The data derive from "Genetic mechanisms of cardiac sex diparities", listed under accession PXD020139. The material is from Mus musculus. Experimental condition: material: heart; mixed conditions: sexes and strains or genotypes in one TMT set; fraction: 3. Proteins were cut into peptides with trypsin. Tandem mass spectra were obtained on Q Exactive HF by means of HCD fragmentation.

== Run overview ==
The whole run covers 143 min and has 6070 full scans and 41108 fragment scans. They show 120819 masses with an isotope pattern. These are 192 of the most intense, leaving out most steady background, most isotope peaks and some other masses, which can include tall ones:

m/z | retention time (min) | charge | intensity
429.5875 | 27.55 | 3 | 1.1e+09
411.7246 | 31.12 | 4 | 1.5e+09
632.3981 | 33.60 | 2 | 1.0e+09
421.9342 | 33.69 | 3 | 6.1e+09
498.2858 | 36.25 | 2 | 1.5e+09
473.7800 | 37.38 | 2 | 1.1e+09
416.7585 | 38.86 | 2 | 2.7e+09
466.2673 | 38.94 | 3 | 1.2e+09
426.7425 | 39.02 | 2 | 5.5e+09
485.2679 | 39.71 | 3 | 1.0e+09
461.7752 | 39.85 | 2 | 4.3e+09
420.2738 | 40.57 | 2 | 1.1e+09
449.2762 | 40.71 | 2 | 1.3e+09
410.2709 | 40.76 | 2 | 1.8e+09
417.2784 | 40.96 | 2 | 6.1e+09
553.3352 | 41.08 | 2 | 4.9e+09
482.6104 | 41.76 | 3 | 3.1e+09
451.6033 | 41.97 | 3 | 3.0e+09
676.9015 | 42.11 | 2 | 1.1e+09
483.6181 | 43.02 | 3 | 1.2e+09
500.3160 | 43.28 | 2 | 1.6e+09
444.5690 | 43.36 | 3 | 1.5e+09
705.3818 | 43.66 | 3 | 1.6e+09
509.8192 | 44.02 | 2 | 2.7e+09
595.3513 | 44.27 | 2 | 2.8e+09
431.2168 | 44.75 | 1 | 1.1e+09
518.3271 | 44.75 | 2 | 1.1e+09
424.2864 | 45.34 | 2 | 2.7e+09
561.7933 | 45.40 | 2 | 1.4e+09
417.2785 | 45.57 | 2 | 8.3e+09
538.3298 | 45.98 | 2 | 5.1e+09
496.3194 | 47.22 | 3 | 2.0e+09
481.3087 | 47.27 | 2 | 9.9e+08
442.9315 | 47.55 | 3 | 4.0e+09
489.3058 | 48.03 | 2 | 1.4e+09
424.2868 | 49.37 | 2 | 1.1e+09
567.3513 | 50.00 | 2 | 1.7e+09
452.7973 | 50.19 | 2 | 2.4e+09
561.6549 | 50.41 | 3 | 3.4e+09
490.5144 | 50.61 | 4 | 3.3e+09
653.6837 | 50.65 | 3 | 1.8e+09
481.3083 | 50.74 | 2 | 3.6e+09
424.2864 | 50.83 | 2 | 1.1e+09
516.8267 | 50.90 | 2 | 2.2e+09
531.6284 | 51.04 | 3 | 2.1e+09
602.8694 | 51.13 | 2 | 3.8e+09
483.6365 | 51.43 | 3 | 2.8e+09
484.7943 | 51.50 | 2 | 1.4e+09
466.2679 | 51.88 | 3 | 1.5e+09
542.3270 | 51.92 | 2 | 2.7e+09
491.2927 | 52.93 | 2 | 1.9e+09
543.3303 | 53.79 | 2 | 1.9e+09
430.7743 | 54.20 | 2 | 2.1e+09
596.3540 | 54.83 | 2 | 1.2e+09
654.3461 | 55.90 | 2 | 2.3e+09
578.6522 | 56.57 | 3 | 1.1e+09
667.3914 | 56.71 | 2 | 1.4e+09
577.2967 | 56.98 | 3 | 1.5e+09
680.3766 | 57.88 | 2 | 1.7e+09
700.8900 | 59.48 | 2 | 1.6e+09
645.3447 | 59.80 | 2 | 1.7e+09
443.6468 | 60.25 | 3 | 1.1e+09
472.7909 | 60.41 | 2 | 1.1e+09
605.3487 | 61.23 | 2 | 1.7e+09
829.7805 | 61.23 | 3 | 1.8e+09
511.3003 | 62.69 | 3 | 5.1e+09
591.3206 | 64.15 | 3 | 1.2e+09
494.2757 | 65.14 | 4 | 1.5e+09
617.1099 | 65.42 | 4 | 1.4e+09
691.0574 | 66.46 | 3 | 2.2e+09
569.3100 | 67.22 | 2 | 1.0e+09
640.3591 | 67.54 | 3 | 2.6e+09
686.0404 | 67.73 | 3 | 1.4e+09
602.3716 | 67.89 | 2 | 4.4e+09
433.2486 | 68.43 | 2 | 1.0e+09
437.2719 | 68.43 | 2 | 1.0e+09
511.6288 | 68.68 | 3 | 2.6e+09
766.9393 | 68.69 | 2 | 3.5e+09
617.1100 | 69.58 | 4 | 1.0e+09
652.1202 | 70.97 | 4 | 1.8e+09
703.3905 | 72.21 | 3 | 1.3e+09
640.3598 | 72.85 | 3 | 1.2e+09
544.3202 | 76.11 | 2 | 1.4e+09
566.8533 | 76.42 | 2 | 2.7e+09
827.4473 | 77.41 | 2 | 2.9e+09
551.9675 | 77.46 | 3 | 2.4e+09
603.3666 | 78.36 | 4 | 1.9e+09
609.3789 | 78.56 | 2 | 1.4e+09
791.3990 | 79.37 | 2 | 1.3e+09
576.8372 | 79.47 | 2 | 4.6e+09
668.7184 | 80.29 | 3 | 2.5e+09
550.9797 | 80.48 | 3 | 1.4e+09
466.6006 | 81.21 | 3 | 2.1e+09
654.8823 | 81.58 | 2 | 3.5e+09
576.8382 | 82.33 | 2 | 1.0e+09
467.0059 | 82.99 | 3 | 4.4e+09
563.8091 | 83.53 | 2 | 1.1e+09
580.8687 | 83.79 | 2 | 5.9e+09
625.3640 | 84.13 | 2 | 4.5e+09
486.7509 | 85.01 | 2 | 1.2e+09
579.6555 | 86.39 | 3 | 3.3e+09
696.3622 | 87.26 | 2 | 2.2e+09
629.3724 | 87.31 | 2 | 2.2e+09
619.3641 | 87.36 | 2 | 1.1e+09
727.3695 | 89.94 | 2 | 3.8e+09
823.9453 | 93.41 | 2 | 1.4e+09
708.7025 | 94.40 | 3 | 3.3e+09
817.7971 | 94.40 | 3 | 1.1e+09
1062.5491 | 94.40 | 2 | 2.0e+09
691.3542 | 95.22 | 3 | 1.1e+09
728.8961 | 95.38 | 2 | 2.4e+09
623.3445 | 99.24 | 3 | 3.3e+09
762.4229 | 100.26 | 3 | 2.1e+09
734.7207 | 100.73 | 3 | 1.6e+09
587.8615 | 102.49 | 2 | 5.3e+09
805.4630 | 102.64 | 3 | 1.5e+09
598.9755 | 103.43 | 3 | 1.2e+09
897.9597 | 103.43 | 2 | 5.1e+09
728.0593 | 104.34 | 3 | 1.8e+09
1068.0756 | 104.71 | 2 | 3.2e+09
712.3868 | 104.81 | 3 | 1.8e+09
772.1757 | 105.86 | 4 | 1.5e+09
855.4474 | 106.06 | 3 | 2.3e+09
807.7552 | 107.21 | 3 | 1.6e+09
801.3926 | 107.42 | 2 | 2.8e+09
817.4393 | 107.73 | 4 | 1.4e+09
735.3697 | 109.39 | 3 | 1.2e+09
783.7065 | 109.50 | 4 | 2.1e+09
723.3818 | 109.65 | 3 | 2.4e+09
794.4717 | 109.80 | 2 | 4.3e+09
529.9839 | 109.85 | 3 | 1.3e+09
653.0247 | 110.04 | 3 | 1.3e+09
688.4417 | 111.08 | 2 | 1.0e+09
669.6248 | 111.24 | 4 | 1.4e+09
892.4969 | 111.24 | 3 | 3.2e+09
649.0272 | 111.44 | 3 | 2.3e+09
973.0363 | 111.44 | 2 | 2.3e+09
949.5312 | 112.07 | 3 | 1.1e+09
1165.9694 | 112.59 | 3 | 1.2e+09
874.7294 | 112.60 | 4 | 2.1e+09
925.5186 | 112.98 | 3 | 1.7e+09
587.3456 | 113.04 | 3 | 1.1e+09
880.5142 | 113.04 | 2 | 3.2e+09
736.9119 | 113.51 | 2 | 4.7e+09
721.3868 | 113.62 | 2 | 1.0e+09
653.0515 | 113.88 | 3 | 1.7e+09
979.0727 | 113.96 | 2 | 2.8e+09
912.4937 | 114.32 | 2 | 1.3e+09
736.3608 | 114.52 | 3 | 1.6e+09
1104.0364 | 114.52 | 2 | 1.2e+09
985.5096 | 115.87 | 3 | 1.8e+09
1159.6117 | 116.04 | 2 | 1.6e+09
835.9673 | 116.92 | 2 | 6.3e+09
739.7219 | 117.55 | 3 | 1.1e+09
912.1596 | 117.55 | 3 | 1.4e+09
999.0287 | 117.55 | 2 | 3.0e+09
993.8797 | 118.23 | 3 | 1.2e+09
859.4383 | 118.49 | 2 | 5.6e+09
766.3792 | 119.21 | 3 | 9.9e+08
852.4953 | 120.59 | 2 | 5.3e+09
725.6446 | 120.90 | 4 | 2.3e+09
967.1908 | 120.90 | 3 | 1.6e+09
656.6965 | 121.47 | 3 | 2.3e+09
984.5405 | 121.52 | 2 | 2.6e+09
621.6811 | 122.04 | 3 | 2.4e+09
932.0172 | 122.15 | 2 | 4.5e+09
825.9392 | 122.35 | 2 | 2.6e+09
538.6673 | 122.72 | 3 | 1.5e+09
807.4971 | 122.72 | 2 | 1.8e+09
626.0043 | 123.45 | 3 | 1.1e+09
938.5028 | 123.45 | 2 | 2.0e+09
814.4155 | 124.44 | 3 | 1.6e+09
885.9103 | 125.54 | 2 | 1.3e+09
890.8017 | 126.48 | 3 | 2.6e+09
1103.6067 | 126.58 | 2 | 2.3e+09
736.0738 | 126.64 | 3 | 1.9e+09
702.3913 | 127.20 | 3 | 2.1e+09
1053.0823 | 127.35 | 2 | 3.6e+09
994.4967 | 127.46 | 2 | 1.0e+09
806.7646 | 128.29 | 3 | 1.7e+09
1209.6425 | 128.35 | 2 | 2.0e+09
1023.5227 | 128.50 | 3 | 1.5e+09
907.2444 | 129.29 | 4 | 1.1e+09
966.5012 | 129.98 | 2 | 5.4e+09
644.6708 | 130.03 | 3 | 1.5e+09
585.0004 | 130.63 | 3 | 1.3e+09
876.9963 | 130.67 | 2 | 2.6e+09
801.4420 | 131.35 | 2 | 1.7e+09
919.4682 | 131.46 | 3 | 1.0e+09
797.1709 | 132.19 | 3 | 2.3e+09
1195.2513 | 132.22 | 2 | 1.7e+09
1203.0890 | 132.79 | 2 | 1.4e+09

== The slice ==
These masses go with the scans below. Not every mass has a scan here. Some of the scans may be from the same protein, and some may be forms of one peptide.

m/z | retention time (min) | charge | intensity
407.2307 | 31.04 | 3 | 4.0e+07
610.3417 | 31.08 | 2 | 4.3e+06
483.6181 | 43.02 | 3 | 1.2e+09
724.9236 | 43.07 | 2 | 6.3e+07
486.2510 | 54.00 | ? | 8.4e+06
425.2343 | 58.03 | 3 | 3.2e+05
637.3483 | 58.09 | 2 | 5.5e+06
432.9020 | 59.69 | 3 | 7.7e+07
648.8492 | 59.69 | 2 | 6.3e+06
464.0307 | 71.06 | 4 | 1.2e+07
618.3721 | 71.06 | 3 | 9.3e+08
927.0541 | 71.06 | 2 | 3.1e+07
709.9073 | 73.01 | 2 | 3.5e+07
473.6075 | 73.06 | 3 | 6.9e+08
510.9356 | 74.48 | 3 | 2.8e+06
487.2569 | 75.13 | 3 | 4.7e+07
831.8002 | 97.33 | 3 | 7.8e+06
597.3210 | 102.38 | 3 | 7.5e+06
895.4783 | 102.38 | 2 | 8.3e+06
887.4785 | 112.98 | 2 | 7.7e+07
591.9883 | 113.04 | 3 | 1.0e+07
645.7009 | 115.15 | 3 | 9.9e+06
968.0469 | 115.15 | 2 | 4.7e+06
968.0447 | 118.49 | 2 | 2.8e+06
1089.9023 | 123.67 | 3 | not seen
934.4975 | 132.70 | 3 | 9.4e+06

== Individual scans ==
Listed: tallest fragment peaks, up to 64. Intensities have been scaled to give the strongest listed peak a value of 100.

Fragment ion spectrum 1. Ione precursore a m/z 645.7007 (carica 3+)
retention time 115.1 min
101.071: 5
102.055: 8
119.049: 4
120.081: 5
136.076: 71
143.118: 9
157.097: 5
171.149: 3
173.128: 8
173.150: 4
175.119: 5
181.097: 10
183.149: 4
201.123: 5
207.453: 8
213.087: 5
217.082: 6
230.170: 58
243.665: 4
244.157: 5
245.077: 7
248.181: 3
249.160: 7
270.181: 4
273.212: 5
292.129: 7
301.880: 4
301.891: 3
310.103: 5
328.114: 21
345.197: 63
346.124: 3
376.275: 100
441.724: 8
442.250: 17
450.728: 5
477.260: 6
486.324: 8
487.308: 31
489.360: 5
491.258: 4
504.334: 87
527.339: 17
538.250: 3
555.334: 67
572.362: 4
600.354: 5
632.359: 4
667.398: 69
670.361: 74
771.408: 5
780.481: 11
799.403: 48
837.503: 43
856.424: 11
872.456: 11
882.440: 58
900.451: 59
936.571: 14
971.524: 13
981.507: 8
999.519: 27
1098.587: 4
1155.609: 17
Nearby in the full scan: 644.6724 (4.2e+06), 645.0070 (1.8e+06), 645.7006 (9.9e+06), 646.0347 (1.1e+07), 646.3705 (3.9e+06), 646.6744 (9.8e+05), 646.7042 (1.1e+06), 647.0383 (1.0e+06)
First choice: [TMT6plex]-DPLN[Deamidated]ETVVGLYQK[TMT6plex]
Estimated confidence: 0.99
Protein: Myosin-6 (Myh6, Q02566) (or a close relative)
Assigned peaks:
376.275: y1
504.334: y2
670.361: b4
136.076: immonium Y
667.398: y3
555.334: b3
345.197: b1
900.451: b6
230.170: tag ion
882.440: b6-H2O
799.403: b5
837.503: y5
487.308: y2-NH3
999.519: b7
328.114: internal N[Deamidated]ET-H2O
1155.609: b9
527.339: a3
442.250: b2
936.571: y6
971.524: a7
780.481: y4
872.456: a6
173.128: internal TV-CO
486.324: y2-H2O
981.507: b7-H2O
102.055: immonium E
245.077: internal N[Deamidated]E
292.129: internal YQ
217.082: internal N[Deamidated]E-CO
771.408: a5
157.097: internal VG
201.123: internal TV
244.157: y2-NH3²⁺
101.071: immonium Q
270.181: internal VGL
1098.587: b8
346.124: internal N[Deamidated]ET

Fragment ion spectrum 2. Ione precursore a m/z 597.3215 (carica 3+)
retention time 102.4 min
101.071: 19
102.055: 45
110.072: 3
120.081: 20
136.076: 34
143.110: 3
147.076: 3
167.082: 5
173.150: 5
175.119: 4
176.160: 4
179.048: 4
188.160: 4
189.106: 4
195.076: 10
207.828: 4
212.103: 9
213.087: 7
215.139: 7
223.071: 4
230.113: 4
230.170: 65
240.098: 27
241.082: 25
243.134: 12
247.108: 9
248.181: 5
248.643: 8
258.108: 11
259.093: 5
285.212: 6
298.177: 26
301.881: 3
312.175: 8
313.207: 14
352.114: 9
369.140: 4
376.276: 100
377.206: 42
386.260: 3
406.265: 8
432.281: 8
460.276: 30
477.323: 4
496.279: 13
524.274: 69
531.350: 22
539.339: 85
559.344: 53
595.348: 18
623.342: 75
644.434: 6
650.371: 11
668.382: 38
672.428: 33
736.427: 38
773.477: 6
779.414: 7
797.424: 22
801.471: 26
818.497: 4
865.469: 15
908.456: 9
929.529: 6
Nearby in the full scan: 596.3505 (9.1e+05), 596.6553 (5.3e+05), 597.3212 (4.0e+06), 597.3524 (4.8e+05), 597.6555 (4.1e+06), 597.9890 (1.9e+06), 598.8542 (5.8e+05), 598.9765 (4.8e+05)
First choice: [TMT6plex]-M[Oxidation]FVLEQEEYK[TMT6plex]
Estimated confidence: 0.99
Protein: Myosin-6 (Myh6, Q02566) (or a close relative)
Assigned peaks:
376.276: y1
539.339: y2
623.342: b3
524.274: b2
230.170: tag ion
559.344: b3-CH4SO
102.055: immonium E
377.206: b1
736.427: b4
668.382: y3
136.076: immonium Y
672.428: b4-CH4SO
460.276: b2-CH4SO
240.098: internal EQ-H2O
801.471: b5-CH4SO
241.082: internal EE-H2O
797.424: y4
120.081: immonium F
101.071: immonium Q
595.348: a3
865.469: b5
496.279: a2
243.134: internal LE
650.371: y3-H2O
258.108: internal EQ
908.456: y5-NH3
215.139: internal LE-CO
779.414: y4-H2O
929.529: b6-CH4SO
259.093: internal EE
230.113: internal EQ-CO

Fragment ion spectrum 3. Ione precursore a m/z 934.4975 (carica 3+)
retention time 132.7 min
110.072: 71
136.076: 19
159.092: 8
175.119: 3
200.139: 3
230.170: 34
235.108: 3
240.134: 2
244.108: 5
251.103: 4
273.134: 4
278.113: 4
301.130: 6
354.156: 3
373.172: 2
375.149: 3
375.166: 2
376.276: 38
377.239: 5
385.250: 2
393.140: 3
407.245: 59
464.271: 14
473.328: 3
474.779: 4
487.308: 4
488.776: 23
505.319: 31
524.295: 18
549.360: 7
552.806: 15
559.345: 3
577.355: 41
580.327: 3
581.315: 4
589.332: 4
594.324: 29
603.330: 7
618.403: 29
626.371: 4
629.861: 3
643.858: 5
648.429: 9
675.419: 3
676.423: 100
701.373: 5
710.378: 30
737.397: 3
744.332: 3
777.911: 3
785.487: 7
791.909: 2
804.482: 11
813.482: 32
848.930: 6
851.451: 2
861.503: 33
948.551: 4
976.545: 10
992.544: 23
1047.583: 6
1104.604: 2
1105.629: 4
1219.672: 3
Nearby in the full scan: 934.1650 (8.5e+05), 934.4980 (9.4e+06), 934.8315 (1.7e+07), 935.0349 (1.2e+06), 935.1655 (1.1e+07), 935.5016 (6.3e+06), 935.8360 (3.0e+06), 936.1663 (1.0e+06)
First choice: [TMT6plex]-FSLVHYAGTVDYNIMGWLEK[TMT6plex]
Estimated confidence: 0.99
Protein: Myosin-6 (Myh6, Q02566)
Assigned peaks:
676.423: b4
110.072: immonium H
407.245: b5²⁺
577.355: b3
376.276: y1
230.170: tag ion
861.503: y5
813.482: b5
505.319: y2
710.378: b11²⁺
618.403: y3
594.324: b9-H2O²⁺
992.544: y6
488.776: b6²⁺
136.076: immonium Y
524.295: b7²⁺
552.806: b8²⁺
464.271: b2
804.482: y4
976.545: b6
648.429: a4
159.092: immonium W
785.487: a5
549.360: a3
603.330: b9²⁺
1047.583: b7
848.930: b13²⁺
301.130: internal HY
244.108: internal GW
643.858: b10-H2O²⁺
377.239: b1
701.373: b11-H2O²⁺
1105.629: y7
278.113: internal YN
487.308: y2-H2O
948.551: a6
273.134: internal HY-CO
559.345: b3-H2O
393.140: internal DYN
235.108: internal YA
375.149: internal MGW
1219.672: y8
373.172: internal GTVD
791.909: b12²⁺
1104.604: b8

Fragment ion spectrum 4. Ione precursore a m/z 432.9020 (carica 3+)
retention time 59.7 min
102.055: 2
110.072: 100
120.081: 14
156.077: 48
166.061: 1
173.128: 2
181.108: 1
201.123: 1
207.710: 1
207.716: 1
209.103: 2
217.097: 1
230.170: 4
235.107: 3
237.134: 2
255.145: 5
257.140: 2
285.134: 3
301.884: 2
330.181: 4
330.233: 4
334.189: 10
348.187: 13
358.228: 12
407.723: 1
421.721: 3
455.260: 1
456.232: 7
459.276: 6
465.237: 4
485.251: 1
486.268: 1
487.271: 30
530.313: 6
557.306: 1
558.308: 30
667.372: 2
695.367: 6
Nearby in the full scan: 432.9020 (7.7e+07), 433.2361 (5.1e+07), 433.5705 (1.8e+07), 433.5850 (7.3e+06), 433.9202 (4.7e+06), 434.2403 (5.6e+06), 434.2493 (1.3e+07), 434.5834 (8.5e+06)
First choice: [TMT6plex]-QEAHFSLVH
Estimated confidence: 0.99
Protein: Myosin-6 (Myh6, Q02566) (or a close relative)
Assigned peaks:
110.072: immonium H
156.077: y1
487.271: b2
558.308: b3
120.081: immonium F
348.187: b4²⁺
358.228: b1
456.232: b6-H2O²⁺
530.313: a3
695.367: b4
459.276: a2
255.145: y2
465.237: b6²⁺
230.170: tag ion
330.233: a1
421.721: b5²⁺
235.107: internal FS
285.134: internal HF
667.372: a4
102.055: immonium E
209.103: internal AH
237.134: y2-H2O
257.140: internal HF-CO
173.128: internal SL-CO
201.123: internal SL
217.097: internal FS-H2O
181.108: internal AH-CO
455.260: y4
485.251: internal HFSL

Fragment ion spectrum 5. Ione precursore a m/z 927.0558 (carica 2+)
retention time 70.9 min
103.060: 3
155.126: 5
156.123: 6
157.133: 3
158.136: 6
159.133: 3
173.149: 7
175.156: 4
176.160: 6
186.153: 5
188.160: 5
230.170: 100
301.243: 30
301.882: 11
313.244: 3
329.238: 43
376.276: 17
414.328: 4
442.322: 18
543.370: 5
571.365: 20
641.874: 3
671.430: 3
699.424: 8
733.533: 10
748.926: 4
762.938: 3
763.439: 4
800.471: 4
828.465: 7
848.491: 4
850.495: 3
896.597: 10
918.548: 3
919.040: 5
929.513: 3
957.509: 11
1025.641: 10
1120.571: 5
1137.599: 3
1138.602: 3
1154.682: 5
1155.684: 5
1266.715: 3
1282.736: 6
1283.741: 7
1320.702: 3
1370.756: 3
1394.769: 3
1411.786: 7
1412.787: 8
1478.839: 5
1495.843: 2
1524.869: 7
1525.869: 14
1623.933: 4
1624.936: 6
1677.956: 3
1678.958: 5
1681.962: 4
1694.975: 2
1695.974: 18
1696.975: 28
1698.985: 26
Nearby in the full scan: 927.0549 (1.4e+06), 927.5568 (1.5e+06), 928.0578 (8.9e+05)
First choice: [TMT6plex]-VLEQEEYK[TMT6plex]K[TMT6plex]
Estimated confidence: 0.99
Protein: Myosin-6 (Myh6, Q02566) (or a close relative)
Assigned peaks:
230.170: tag ion
329.238: b1
301.243: a1
571.365: b3
442.322: b2
376.276: y1
957.509: b6
896.597: y3
733.533: y2
1025.641: y4
1412.787: y7 13C
699.424: b4
1411.786: y7
828.465: b5
1283.741: y6 13C
1524.869: y8
1282.736: y6
543.370: a3
1155.684: y5 13C
1154.682: y5
1120.571: b7
414.328: a2
800.471: a5
763.439: y8²⁺ 13C
762.938: y8²⁺
671.430: a4
641.874: y6²⁺
1394.769: y7-NH3
929.513: a6

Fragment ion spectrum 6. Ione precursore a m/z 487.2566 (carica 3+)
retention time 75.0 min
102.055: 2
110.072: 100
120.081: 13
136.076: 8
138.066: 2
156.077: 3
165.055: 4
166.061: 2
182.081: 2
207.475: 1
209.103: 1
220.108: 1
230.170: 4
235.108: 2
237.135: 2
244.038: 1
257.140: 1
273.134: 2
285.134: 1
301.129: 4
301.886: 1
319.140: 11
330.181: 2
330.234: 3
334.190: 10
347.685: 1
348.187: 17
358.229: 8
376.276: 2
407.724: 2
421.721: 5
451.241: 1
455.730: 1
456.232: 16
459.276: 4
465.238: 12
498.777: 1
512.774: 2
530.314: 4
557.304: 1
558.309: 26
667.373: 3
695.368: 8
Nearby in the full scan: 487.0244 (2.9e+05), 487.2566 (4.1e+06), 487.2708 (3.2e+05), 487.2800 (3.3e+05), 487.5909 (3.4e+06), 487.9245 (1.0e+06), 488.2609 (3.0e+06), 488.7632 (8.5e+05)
Compared with scan 4, the neutral mass is about 163.06 Da heavier. Recurring here: scan 4's b1, b3, b4, b4²⁺, b5²⁺ and b6²⁺. Shifted by that mass: scan 4's y1 to 319.140 (y2 here).
First choice: [TMT6plex]-QEAHFSLVHY
Estimated confidence: 0.99
Protein: Myosin-6 (Myh6, Q02566) (or a close relative)
Assigned peaks:
110.072: immonium H
558.309: b3
348.187: b4²⁺
456.232: b6-H2O²⁺
120.081: immonium F
465.238: b6²⁺
319.140: y2
695.368: b4
136.076: immonium Y
358.229: b1
421.721: b5²⁺
530.314: a3
459.276: a2
230.170: tag ion
301.129: y2-H2O
330.234: a1
667.373: a4
237.135: internal VH
235.108: internal FS
102.055: immonium E
182.081: y1
512.774: b7-H2O²⁺
285.134: internal HF
209.103: internal AH
257.140: internal HF-CO

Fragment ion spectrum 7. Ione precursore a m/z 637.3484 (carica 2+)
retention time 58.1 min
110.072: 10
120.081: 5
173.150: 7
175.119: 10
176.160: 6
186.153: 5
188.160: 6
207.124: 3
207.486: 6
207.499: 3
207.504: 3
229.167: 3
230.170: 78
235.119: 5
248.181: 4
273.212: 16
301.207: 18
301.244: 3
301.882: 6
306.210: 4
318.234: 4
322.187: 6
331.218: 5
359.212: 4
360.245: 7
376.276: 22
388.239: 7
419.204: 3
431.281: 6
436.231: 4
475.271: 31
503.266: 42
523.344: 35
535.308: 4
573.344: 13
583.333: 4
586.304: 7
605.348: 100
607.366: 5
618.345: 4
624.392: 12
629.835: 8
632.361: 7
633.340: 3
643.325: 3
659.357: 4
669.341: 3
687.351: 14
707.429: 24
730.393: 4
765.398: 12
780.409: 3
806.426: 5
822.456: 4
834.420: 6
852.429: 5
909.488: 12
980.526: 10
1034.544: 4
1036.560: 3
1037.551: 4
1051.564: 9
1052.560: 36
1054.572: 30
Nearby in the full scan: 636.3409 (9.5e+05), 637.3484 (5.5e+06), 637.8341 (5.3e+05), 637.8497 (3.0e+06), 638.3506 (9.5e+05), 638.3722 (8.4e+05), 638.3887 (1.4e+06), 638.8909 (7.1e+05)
First choice: [TMT6plex]-ASDM[Oxidation]TFK[TMT6plex]
Estimated confidence: 0.98
Protein: Myosin-6 (Myh6, Q02566)
Assigned peaks:
605.348: p-CH4SO²⁺
230.170: tag ion
503.266: b3
523.344: y2
475.271: a3
707.429: y4-CH4SO
376.276: y1
301.207: b1
273.212: a1
687.351: b5-CH4SO
909.488: y6-CH4SO
624.392: y3
360.245: a2
388.239: b2
586.304: b4-CH4SO
834.420: b6-CH4SO
607.366: y3-NH3
120.081: immonium F
822.456: y5-CH4SO

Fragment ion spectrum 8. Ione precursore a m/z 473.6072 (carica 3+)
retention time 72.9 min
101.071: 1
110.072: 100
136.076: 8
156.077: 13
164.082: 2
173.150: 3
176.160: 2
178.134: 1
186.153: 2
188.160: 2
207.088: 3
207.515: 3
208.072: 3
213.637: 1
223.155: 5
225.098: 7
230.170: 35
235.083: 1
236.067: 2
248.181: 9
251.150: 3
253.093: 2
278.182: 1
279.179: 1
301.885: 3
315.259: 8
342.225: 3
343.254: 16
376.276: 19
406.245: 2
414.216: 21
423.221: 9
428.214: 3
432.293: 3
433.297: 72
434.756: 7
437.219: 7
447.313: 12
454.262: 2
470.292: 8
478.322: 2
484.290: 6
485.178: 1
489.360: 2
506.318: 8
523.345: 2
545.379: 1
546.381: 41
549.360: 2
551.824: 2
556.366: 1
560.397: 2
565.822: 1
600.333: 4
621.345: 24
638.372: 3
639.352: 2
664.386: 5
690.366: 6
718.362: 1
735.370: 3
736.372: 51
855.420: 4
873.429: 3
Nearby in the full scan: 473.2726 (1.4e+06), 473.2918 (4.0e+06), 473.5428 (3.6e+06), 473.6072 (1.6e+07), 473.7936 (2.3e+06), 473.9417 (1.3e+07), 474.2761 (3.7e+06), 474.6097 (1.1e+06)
First choice: [TMT6plex]-LYDN[Deamidated]HLGK[TMT6plex]
Estimated confidence: 0.99
Protein: Myosin-6 (Myh6, Q02566) (or a close relative)
Assigned peaks:
110.072: immonium H
433.297: y2
736.372: b4
546.381: y3
230.170: tag ion
621.345: b3
376.276: y1
343.254: b1
315.259: a1
136.076: immonium Y
506.318: b2
437.219: b5²⁺
225.098: internal N[Deamidated]H-CO
223.155: internal HL-CO
855.420: b5-H2O
251.150: internal HL
428.214: b5-H2O²⁺
342.225: y4²⁺
873.429: b5
478.322: a2
253.093: internal N[Deamidated]H
718.362: b4-H2O

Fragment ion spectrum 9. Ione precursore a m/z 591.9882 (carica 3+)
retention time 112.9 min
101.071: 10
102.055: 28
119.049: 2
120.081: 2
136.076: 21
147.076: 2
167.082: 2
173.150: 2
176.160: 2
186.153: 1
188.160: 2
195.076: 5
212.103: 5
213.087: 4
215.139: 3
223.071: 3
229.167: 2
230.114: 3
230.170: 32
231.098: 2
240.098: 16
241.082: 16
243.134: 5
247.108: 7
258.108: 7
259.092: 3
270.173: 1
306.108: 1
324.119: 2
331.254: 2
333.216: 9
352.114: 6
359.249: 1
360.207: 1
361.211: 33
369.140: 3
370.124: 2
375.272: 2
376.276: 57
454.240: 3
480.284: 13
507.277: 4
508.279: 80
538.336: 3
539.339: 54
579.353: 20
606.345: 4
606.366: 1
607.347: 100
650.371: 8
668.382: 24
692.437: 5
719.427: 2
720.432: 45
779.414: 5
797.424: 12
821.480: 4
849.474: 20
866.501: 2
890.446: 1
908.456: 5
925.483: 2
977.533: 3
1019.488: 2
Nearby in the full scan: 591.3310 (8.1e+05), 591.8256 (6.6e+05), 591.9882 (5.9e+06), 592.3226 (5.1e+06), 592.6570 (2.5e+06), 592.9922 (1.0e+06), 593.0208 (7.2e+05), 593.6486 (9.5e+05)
Relative to scan 2, this peptide measures about 16.00 Da lighter. Shared peaks include scan 2's y1, y2, y3 and y4. Shifted by that mass: that scan's b1 to 361.211, b2 to 508.279, b3 to 607.347, b4 to 720.432, b5 to 849.474.
First choice: [TMT6plex]-MFVLEQEEYK[TMT6plex]
Estimated confidence: 0.99
Protein: Myosin-6 (Myh6, Q02566) (or a close relative)
Assigned peaks:
607.347: b3
508.279: b2
376.276: y1
539.339: y2
720.432: b4
361.211: b1
230.170: tag ion
102.055: immonium E
668.382: y3
136.076: immonium Y
579.353: a3
849.474: b5
240.098: internal EQ-H2O
241.082: internal EE-H2O
480.284: a2
797.424: y4
101.071: immonium Q
333.216: a1
650.371: y3-H2O
258.108: internal EQ
243.134: internal LE
692.437: a4
908.456: y5-NH3
779.414: y4-H2O
821.480: a5
215.139: internal LE-CO
977.533: b6
454.240: y5-H2O²⁺
230.114: internal EQ-CO
259.092: internal EE
231.098: internal EE-CO
120.081: immonium F
925.483: y5
359.249: y1-NH3
270.173: y2²⁺

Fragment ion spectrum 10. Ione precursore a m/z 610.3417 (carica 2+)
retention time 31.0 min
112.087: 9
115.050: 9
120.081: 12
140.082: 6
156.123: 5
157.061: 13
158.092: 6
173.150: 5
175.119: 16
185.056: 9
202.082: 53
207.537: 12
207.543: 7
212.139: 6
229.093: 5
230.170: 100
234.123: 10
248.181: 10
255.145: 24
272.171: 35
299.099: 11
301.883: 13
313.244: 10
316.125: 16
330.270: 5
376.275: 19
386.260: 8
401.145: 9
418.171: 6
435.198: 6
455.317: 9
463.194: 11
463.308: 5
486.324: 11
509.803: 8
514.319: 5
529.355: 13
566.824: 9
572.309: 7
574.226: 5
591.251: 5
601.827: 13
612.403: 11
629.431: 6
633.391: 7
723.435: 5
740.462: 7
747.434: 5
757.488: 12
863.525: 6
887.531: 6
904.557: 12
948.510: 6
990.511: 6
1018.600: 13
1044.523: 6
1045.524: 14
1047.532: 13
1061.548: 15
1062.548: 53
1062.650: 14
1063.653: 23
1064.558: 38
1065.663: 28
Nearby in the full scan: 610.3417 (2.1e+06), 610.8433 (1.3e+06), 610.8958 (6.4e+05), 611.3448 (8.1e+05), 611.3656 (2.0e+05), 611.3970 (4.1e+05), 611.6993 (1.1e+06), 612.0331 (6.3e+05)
First choice: SNNFQK[TMT6plex]PR
Estimated confidence: 0.99
Protein: Myosin-6 (Myh6, Q02566) (or a close relative)
Assigned peaks:
230.170: tag ion
202.082: b2
272.171: y2
255.145: y2-NH3
316.125: b3
175.119: y1
1018.600: y6
601.827: p-NH3²⁺
120.081: immonium F
904.557: y5
757.488: y4
463.194: b4
612.403: y3-NH3
299.099: b3-NH3
112.087: immonium R-NH3
566.824: y7²⁺
185.056: b2-NH3
509.803: y6²⁺
740.462: y4-NH3
633.391: internal FQK[TMT6plex]
629.431: y3
948.510: b6
887.531: y5-NH3
435.198: a4
158.092: y1-NH3
747.434: internal NFQK[TMT6plex]
574.226: b5-NH3
591.251: b5

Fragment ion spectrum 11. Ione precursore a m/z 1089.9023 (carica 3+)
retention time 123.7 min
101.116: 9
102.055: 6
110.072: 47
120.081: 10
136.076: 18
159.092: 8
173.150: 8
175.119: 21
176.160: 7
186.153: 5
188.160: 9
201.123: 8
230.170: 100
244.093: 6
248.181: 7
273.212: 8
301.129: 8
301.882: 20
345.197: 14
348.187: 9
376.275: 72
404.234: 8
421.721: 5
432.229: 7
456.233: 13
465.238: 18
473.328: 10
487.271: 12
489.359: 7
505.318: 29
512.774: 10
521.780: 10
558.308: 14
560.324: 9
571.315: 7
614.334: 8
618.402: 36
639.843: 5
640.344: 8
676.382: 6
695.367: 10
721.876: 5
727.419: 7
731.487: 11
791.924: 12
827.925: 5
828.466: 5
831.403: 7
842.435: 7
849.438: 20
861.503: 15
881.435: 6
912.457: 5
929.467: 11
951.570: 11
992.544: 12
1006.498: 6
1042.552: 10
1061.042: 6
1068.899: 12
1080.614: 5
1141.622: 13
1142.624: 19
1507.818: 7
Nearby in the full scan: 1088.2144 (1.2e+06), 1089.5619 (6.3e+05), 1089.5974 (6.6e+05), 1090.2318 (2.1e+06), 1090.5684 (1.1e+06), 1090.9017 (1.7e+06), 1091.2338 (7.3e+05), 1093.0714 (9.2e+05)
First choice: [TMT6plex]-QEAHFSLVHYAGTVDYNIMGWLEK[TMT6plex] isolated at M+1
Estimated confidence: 0.98
Protein: Myosin-6 (Myh6, Q02566)
Assigned peaks:
230.170: tag ion
376.275: y1
110.072: immonium H
618.402: y3
505.318: y2
849.438: y12²⁺
1142.624: b8 13C
465.238: b6²⁺
136.076: immonium Y
861.503: y5
558.308: b3
456.233: b6-H2O²⁺
1141.622: b8
992.544: y6
487.271: b2
929.467: b6
512.774: b7-H2O²⁺
695.367: b4
521.780: b7²⁺
120.081: immonium F
1042.552: b7
348.187: b4²⁺
301.129: internal HY
640.344: b9²⁺ 13C
159.092: immonium W
201.123: internal SL
842.435: b5
571.315: b8²⁺
102.055: immonium E
421.721: b5²⁺
639.843: b9²⁺

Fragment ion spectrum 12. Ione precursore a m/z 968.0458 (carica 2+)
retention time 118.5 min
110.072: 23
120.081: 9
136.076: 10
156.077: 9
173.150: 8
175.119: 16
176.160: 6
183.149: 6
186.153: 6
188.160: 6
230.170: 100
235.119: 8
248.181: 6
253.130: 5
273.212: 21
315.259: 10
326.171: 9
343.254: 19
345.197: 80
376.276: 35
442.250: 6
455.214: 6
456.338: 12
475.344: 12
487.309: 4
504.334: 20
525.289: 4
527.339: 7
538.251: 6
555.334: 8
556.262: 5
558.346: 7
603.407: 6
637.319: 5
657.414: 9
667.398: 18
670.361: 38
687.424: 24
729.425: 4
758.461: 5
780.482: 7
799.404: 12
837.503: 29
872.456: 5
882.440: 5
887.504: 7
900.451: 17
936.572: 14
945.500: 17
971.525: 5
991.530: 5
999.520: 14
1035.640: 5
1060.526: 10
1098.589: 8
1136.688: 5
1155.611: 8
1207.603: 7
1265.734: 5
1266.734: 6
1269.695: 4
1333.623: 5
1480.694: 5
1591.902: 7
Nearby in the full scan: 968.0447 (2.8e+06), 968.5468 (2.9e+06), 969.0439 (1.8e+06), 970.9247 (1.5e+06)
Same neutral mass as scan 1, in a different charge state, but 3 min later. Recurring here: scan 1's b8, b9, y1, y2, y3, y4, y5 and y6.
First choice: [TMT6plex]-DPLN[Deamidated]ETVVGLYQK[TMT6plex]
Estimated confidence: 0.99
Protein: Myosin-6 (Myh6, Q02566) (or a close relative)
Assigned peaks:
230.170: tag ion
345.197: b1
670.361: b4
376.276: y1
837.503: y5
504.334: y2
667.398: y3
900.451: b6
999.520: b7
936.572: y6
799.404: b5
136.076: immonium Y
326.171: internal PLN[Deamidated]
555.334: b3
1155.611: b9
1098.589: b8
780.482: y4
527.339: a3
1266.734: y9 13C
455.214: internal PLN[Deamidated]E
442.250: b2
1265.734: y9
882.440: b6-H2O
1035.640: y7
872.456: a6
556.262: internal PLN[Deamidated]ET
1136.688: y8
971.525: a7
487.309: y2-NH3

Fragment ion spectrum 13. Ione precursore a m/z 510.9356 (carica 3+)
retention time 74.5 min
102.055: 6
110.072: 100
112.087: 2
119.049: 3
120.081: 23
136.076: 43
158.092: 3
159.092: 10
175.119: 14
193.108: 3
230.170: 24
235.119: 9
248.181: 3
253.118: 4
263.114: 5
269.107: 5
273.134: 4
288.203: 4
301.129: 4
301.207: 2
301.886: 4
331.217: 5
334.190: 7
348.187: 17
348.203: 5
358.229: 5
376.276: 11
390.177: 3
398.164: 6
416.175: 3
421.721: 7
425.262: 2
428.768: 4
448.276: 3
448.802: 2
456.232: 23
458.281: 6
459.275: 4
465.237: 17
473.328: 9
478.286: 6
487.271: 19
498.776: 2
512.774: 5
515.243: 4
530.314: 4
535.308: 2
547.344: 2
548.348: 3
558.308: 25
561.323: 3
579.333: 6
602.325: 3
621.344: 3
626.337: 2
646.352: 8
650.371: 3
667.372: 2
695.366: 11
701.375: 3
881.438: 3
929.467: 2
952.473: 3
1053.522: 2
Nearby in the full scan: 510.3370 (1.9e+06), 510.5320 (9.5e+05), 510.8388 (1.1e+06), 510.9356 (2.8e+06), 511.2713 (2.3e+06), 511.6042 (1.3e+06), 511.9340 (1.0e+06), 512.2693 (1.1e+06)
Compared with scan 6, this peptide measures about 71.04 Da heavier. The peaks in common include that scan's b1, b3, b4, b4²⁺, b5²⁺ and b6²⁺. Shifted by that mass: that scan's y1 to 253.118 (y2 here), y2 to 390.177 (y3 here).
First choice: [TMT6plex]-QEAHFSLVHYA
Estimated confidence: 0.99
Protein: Myosin-6 (Myh6, Q02566) (or a close relative)
Assigned peaks:
110.072: immonium H
136.076: immonium Y
558.308: b3
230.170: tag ion
120.081: immonium F
456.232: b6-H2O²⁺
487.271: b2
348.187: b4²⁺
465.237: b6²⁺
695.366: b4
421.721: b5²⁺
102.055: immonium E
512.774: b7-H2O²⁺
358.229: b1
301.129: internal HY
273.134: internal HY-CO
530.314: a3
253.118: y2
459.275: a2
390.177: y3
602.325: y5
667.372: a4
929.467: b6

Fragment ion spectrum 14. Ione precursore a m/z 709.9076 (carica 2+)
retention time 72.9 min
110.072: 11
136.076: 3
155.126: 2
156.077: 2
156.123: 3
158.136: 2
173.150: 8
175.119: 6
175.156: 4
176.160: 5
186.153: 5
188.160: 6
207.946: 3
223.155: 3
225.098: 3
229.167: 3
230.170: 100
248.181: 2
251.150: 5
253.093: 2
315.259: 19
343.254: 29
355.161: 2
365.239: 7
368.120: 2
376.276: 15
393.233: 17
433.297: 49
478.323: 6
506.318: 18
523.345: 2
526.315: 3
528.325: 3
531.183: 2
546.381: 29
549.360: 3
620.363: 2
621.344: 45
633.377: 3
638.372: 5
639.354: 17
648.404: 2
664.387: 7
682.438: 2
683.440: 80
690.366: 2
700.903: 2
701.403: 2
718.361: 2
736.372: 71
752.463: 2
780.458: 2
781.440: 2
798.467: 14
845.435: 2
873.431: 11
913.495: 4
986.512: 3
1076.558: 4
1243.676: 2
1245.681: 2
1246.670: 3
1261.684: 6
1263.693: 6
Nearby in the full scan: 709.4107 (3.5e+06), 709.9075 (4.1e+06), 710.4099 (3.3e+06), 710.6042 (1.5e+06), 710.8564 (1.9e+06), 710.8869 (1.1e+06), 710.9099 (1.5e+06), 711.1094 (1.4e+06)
The same neutral mass as scan 8, at another charge and at about the same time. Recurring here: that scan's b1, b2, b3, b4, b5, y1, y2 and y3.
First choice: [TMT6plex]-LYDN[Deamidated]HLGK[TMT6plex]
Estimated confidence: 0.99
Protein: Myosin-6 (Myh6, Q02566) (or a close relative)
Assigned peaks:
230.170: tag ion
683.440: y4
736.372: b4
433.297: y2
621.344: b3
343.254: b1
546.381: y3
315.259: a1
506.318: b2
376.276: y1
798.467: y5
873.431: b5
110.072: immonium H
478.323: a2
251.150: internal HL
913.495: y6
1076.558: y7
223.155: internal HL-CO
225.098: internal N[Deamidated]H-CO
136.076: immonium Y
986.512: b6
701.403: p-H2O²⁺ 13C
845.435: a5
718.361: b4-H2O
531.183: internal YDN[Deamidated]H
700.903: p-H2O²⁺
368.120: internal DN[Deamidated]H
253.093: internal N[Deamidated]H
781.440: y5-NH3

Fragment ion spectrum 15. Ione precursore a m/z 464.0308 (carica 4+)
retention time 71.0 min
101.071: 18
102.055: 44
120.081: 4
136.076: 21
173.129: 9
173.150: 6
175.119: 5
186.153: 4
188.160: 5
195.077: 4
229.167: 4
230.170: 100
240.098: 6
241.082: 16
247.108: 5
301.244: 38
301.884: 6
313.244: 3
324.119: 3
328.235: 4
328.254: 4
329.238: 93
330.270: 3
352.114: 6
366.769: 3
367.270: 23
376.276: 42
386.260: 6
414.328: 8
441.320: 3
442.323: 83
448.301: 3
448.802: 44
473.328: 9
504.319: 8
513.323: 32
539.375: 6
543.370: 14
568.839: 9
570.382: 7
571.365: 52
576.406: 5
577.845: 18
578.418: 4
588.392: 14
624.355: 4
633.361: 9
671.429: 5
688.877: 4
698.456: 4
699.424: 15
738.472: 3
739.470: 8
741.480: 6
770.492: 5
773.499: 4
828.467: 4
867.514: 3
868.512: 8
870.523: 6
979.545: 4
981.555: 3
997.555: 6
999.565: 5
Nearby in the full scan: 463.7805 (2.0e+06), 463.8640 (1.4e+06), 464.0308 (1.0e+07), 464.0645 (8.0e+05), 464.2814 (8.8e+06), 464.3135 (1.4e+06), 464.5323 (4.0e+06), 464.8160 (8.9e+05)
Same neutral mass as scan 5, at another charge and at about the same time. Recurring here: that scan's b1, b2, b3, b4, b5 and y1.
First choice: [TMT6plex]-VLEQEEYK[TMT6plex]K[TMT6plex]
Estimated confidence: 0.99
Protein: Myosin-6 (Myh6, Q02566) (or a close relative)
Assigned peaks:
230.170: tag ion
329.238: b1
442.323: b2
571.365: b3
102.055: immonium E
448.802: y3²⁺
376.276: y1
301.244: a1
513.323: y4²⁺
367.270: y2²⁺
136.076: immonium Y
101.071: immonium Q
577.845: y5²⁺
699.424: b4
543.370: a3
568.839: y5-H2O²⁺
633.361: y6-NH3²⁺
504.319: y4-H2O²⁺
414.328: a2
671.429: a4
828.467: b5

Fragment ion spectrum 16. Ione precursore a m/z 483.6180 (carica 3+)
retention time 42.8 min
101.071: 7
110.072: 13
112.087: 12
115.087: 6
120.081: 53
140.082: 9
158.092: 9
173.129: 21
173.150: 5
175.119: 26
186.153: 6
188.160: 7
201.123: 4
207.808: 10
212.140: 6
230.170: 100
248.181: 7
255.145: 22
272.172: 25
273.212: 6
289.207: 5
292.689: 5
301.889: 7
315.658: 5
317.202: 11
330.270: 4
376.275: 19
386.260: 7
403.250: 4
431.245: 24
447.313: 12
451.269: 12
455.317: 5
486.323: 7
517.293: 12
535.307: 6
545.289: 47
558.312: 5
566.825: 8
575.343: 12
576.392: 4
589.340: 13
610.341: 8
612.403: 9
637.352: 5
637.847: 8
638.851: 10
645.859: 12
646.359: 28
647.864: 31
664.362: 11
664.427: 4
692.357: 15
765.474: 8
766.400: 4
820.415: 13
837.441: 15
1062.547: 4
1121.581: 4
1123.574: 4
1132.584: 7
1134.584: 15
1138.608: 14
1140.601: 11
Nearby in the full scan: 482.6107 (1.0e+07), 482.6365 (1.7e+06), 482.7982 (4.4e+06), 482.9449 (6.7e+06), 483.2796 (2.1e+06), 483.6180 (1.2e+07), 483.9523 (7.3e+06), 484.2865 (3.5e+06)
Compared with scan 10, the neutral mass is about 229.16 Da heavier. Shared peaks include that scan's y1, y2 and y7²⁺. Moved by the same mass: scan 10's b2 to 431.245, b3 to 545.289, b4 to 692.357, b5 to 820.415.
First choice: [TMT6plex]-SNNFQK[TMT6plex]PR
Estimated confidence: 0.99
Protein: Myosin-6 (Myh6, Q02566) (or a close relative)
Assigned peaks:
230.170: tag ion
120.081: immonium F
545.289: b3
175.119: y1
272.172: y2
431.245: b2
255.145: y2-NH3
692.357: b4
820.415: b5
589.340: b6²⁺
112.087: immonium R-NH3
517.293: a3
664.362: a4
317.202: b1
612.403: y3-NH3
158.092: y1-NH3
566.825: y7²⁺
101.071: immonium Q
558.312: y7-NH3²⁺
289.207: a1
403.250: a2

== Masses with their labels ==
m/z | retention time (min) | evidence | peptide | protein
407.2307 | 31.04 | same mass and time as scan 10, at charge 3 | SNNFQK[TMT6plex]PR | Myh6 (or a close relative)
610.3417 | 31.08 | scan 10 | SNNFQK[TMT6plex]PR | Myh6 (or a close relative)
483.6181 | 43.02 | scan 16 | [TMT6plex]-SNNFQK[TMT6plex]PR | Myh6 (or a close relative)
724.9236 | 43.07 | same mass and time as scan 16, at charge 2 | [TMT6plex]-SNNFQK[TMT6plex]PR | Myh6 (or a close relative)
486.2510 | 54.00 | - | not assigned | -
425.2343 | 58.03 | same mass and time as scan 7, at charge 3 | [TMT6plex]-ASDM[Oxidation]TFK[TMT6plex] | Myh6
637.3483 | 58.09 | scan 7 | [TMT6plex]-ASDM[Oxidation]TFK[TMT6plex] | Myh6
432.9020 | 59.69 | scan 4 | [TMT6plex]-QEAHFSLVH | Myh6 (or a close relative)
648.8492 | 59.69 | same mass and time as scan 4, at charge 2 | [TMT6plex]-QEAHFSLVH | Myh6 (or a close relative)
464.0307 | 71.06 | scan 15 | [TMT6plex]-VLEQEEYK[TMT6plex]K[TMT6plex] | Myh6 (or a close relative)
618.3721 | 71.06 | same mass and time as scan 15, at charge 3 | [TMT6plex]-VLEQEEYK[TMT6plex]K[TMT6plex] | Myh6 (or a close relative)
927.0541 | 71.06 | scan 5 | [TMT6plex]-VLEQEEYK[TMT6plex]K[TMT6plex] | Myh6 (or a close relative)
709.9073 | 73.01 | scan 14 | [TMT6plex]-LYDN[Deamidated]HLGK[TMT6plex] | Myh6 (or a close relative)
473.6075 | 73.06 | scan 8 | [TMT6plex]-LYDN[Deamidated]HLGK[TMT6plex] | Myh6 (or a close relative)
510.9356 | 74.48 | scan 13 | [TMT6plex]-QEAHFSLVHYA | Myh6 (or a close relative)
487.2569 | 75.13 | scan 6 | [TMT6plex]-QEAHFSLVHY | Myh6 (or a close relative)
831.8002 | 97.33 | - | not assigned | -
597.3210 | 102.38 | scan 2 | [TMT6plex]-M[Oxidation]FVLEQEEYK[TMT6plex] | Myh6 (or a close relative)
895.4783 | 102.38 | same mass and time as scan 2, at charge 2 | [TMT6plex]-M[Oxidation]FVLEQEEYK[TMT6plex] | Myh6 (or a close relative)
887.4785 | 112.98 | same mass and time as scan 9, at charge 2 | [TMT6plex]-MFVLEQEEYK[TMT6plex] | Myh6 (or a close relative)
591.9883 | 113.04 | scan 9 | [TMT6plex]-MFVLEQEEYK[TMT6plex] | Myh6 (or a close relative)
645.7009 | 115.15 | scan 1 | [TMT6plex]-DPLN[Deamidated]ETVVGLYQK[TMT6plex] | Myh6 (or a close relative)
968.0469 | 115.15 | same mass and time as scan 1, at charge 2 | [TMT6plex]-DPLN[Deamidated]ETVVGLYQK[TMT6plex] | Myh6 (or a close relative)
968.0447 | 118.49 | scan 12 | [TMT6plex]-DPLN[Deamidated]ETVVGLYQK[TMT6plex] | Myh6 (or a close relative)
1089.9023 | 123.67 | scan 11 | [TMT6plex]-QEAHFSLVHYAGTVDYNIMGWLEK[TMT6plex] isolated at M+1 | Myh6
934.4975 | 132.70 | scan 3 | [TMT6plex]-FSLVHYAGTVDYNIMGWLEK[TMT6plex] | Myh6

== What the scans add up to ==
- Scans 1, 2, 3, 4, 5, 6, 7, 8, 9, 10, 11, 12, 13, 14, 15 and 16: 11 peptides of Myosin-6 (Myh6, Q02566). These scans cover residues 494-504, 544-550, 553-568, 574-597 and 600-612 of its 1938 residues. 8 of the peptides could also come from a close relative.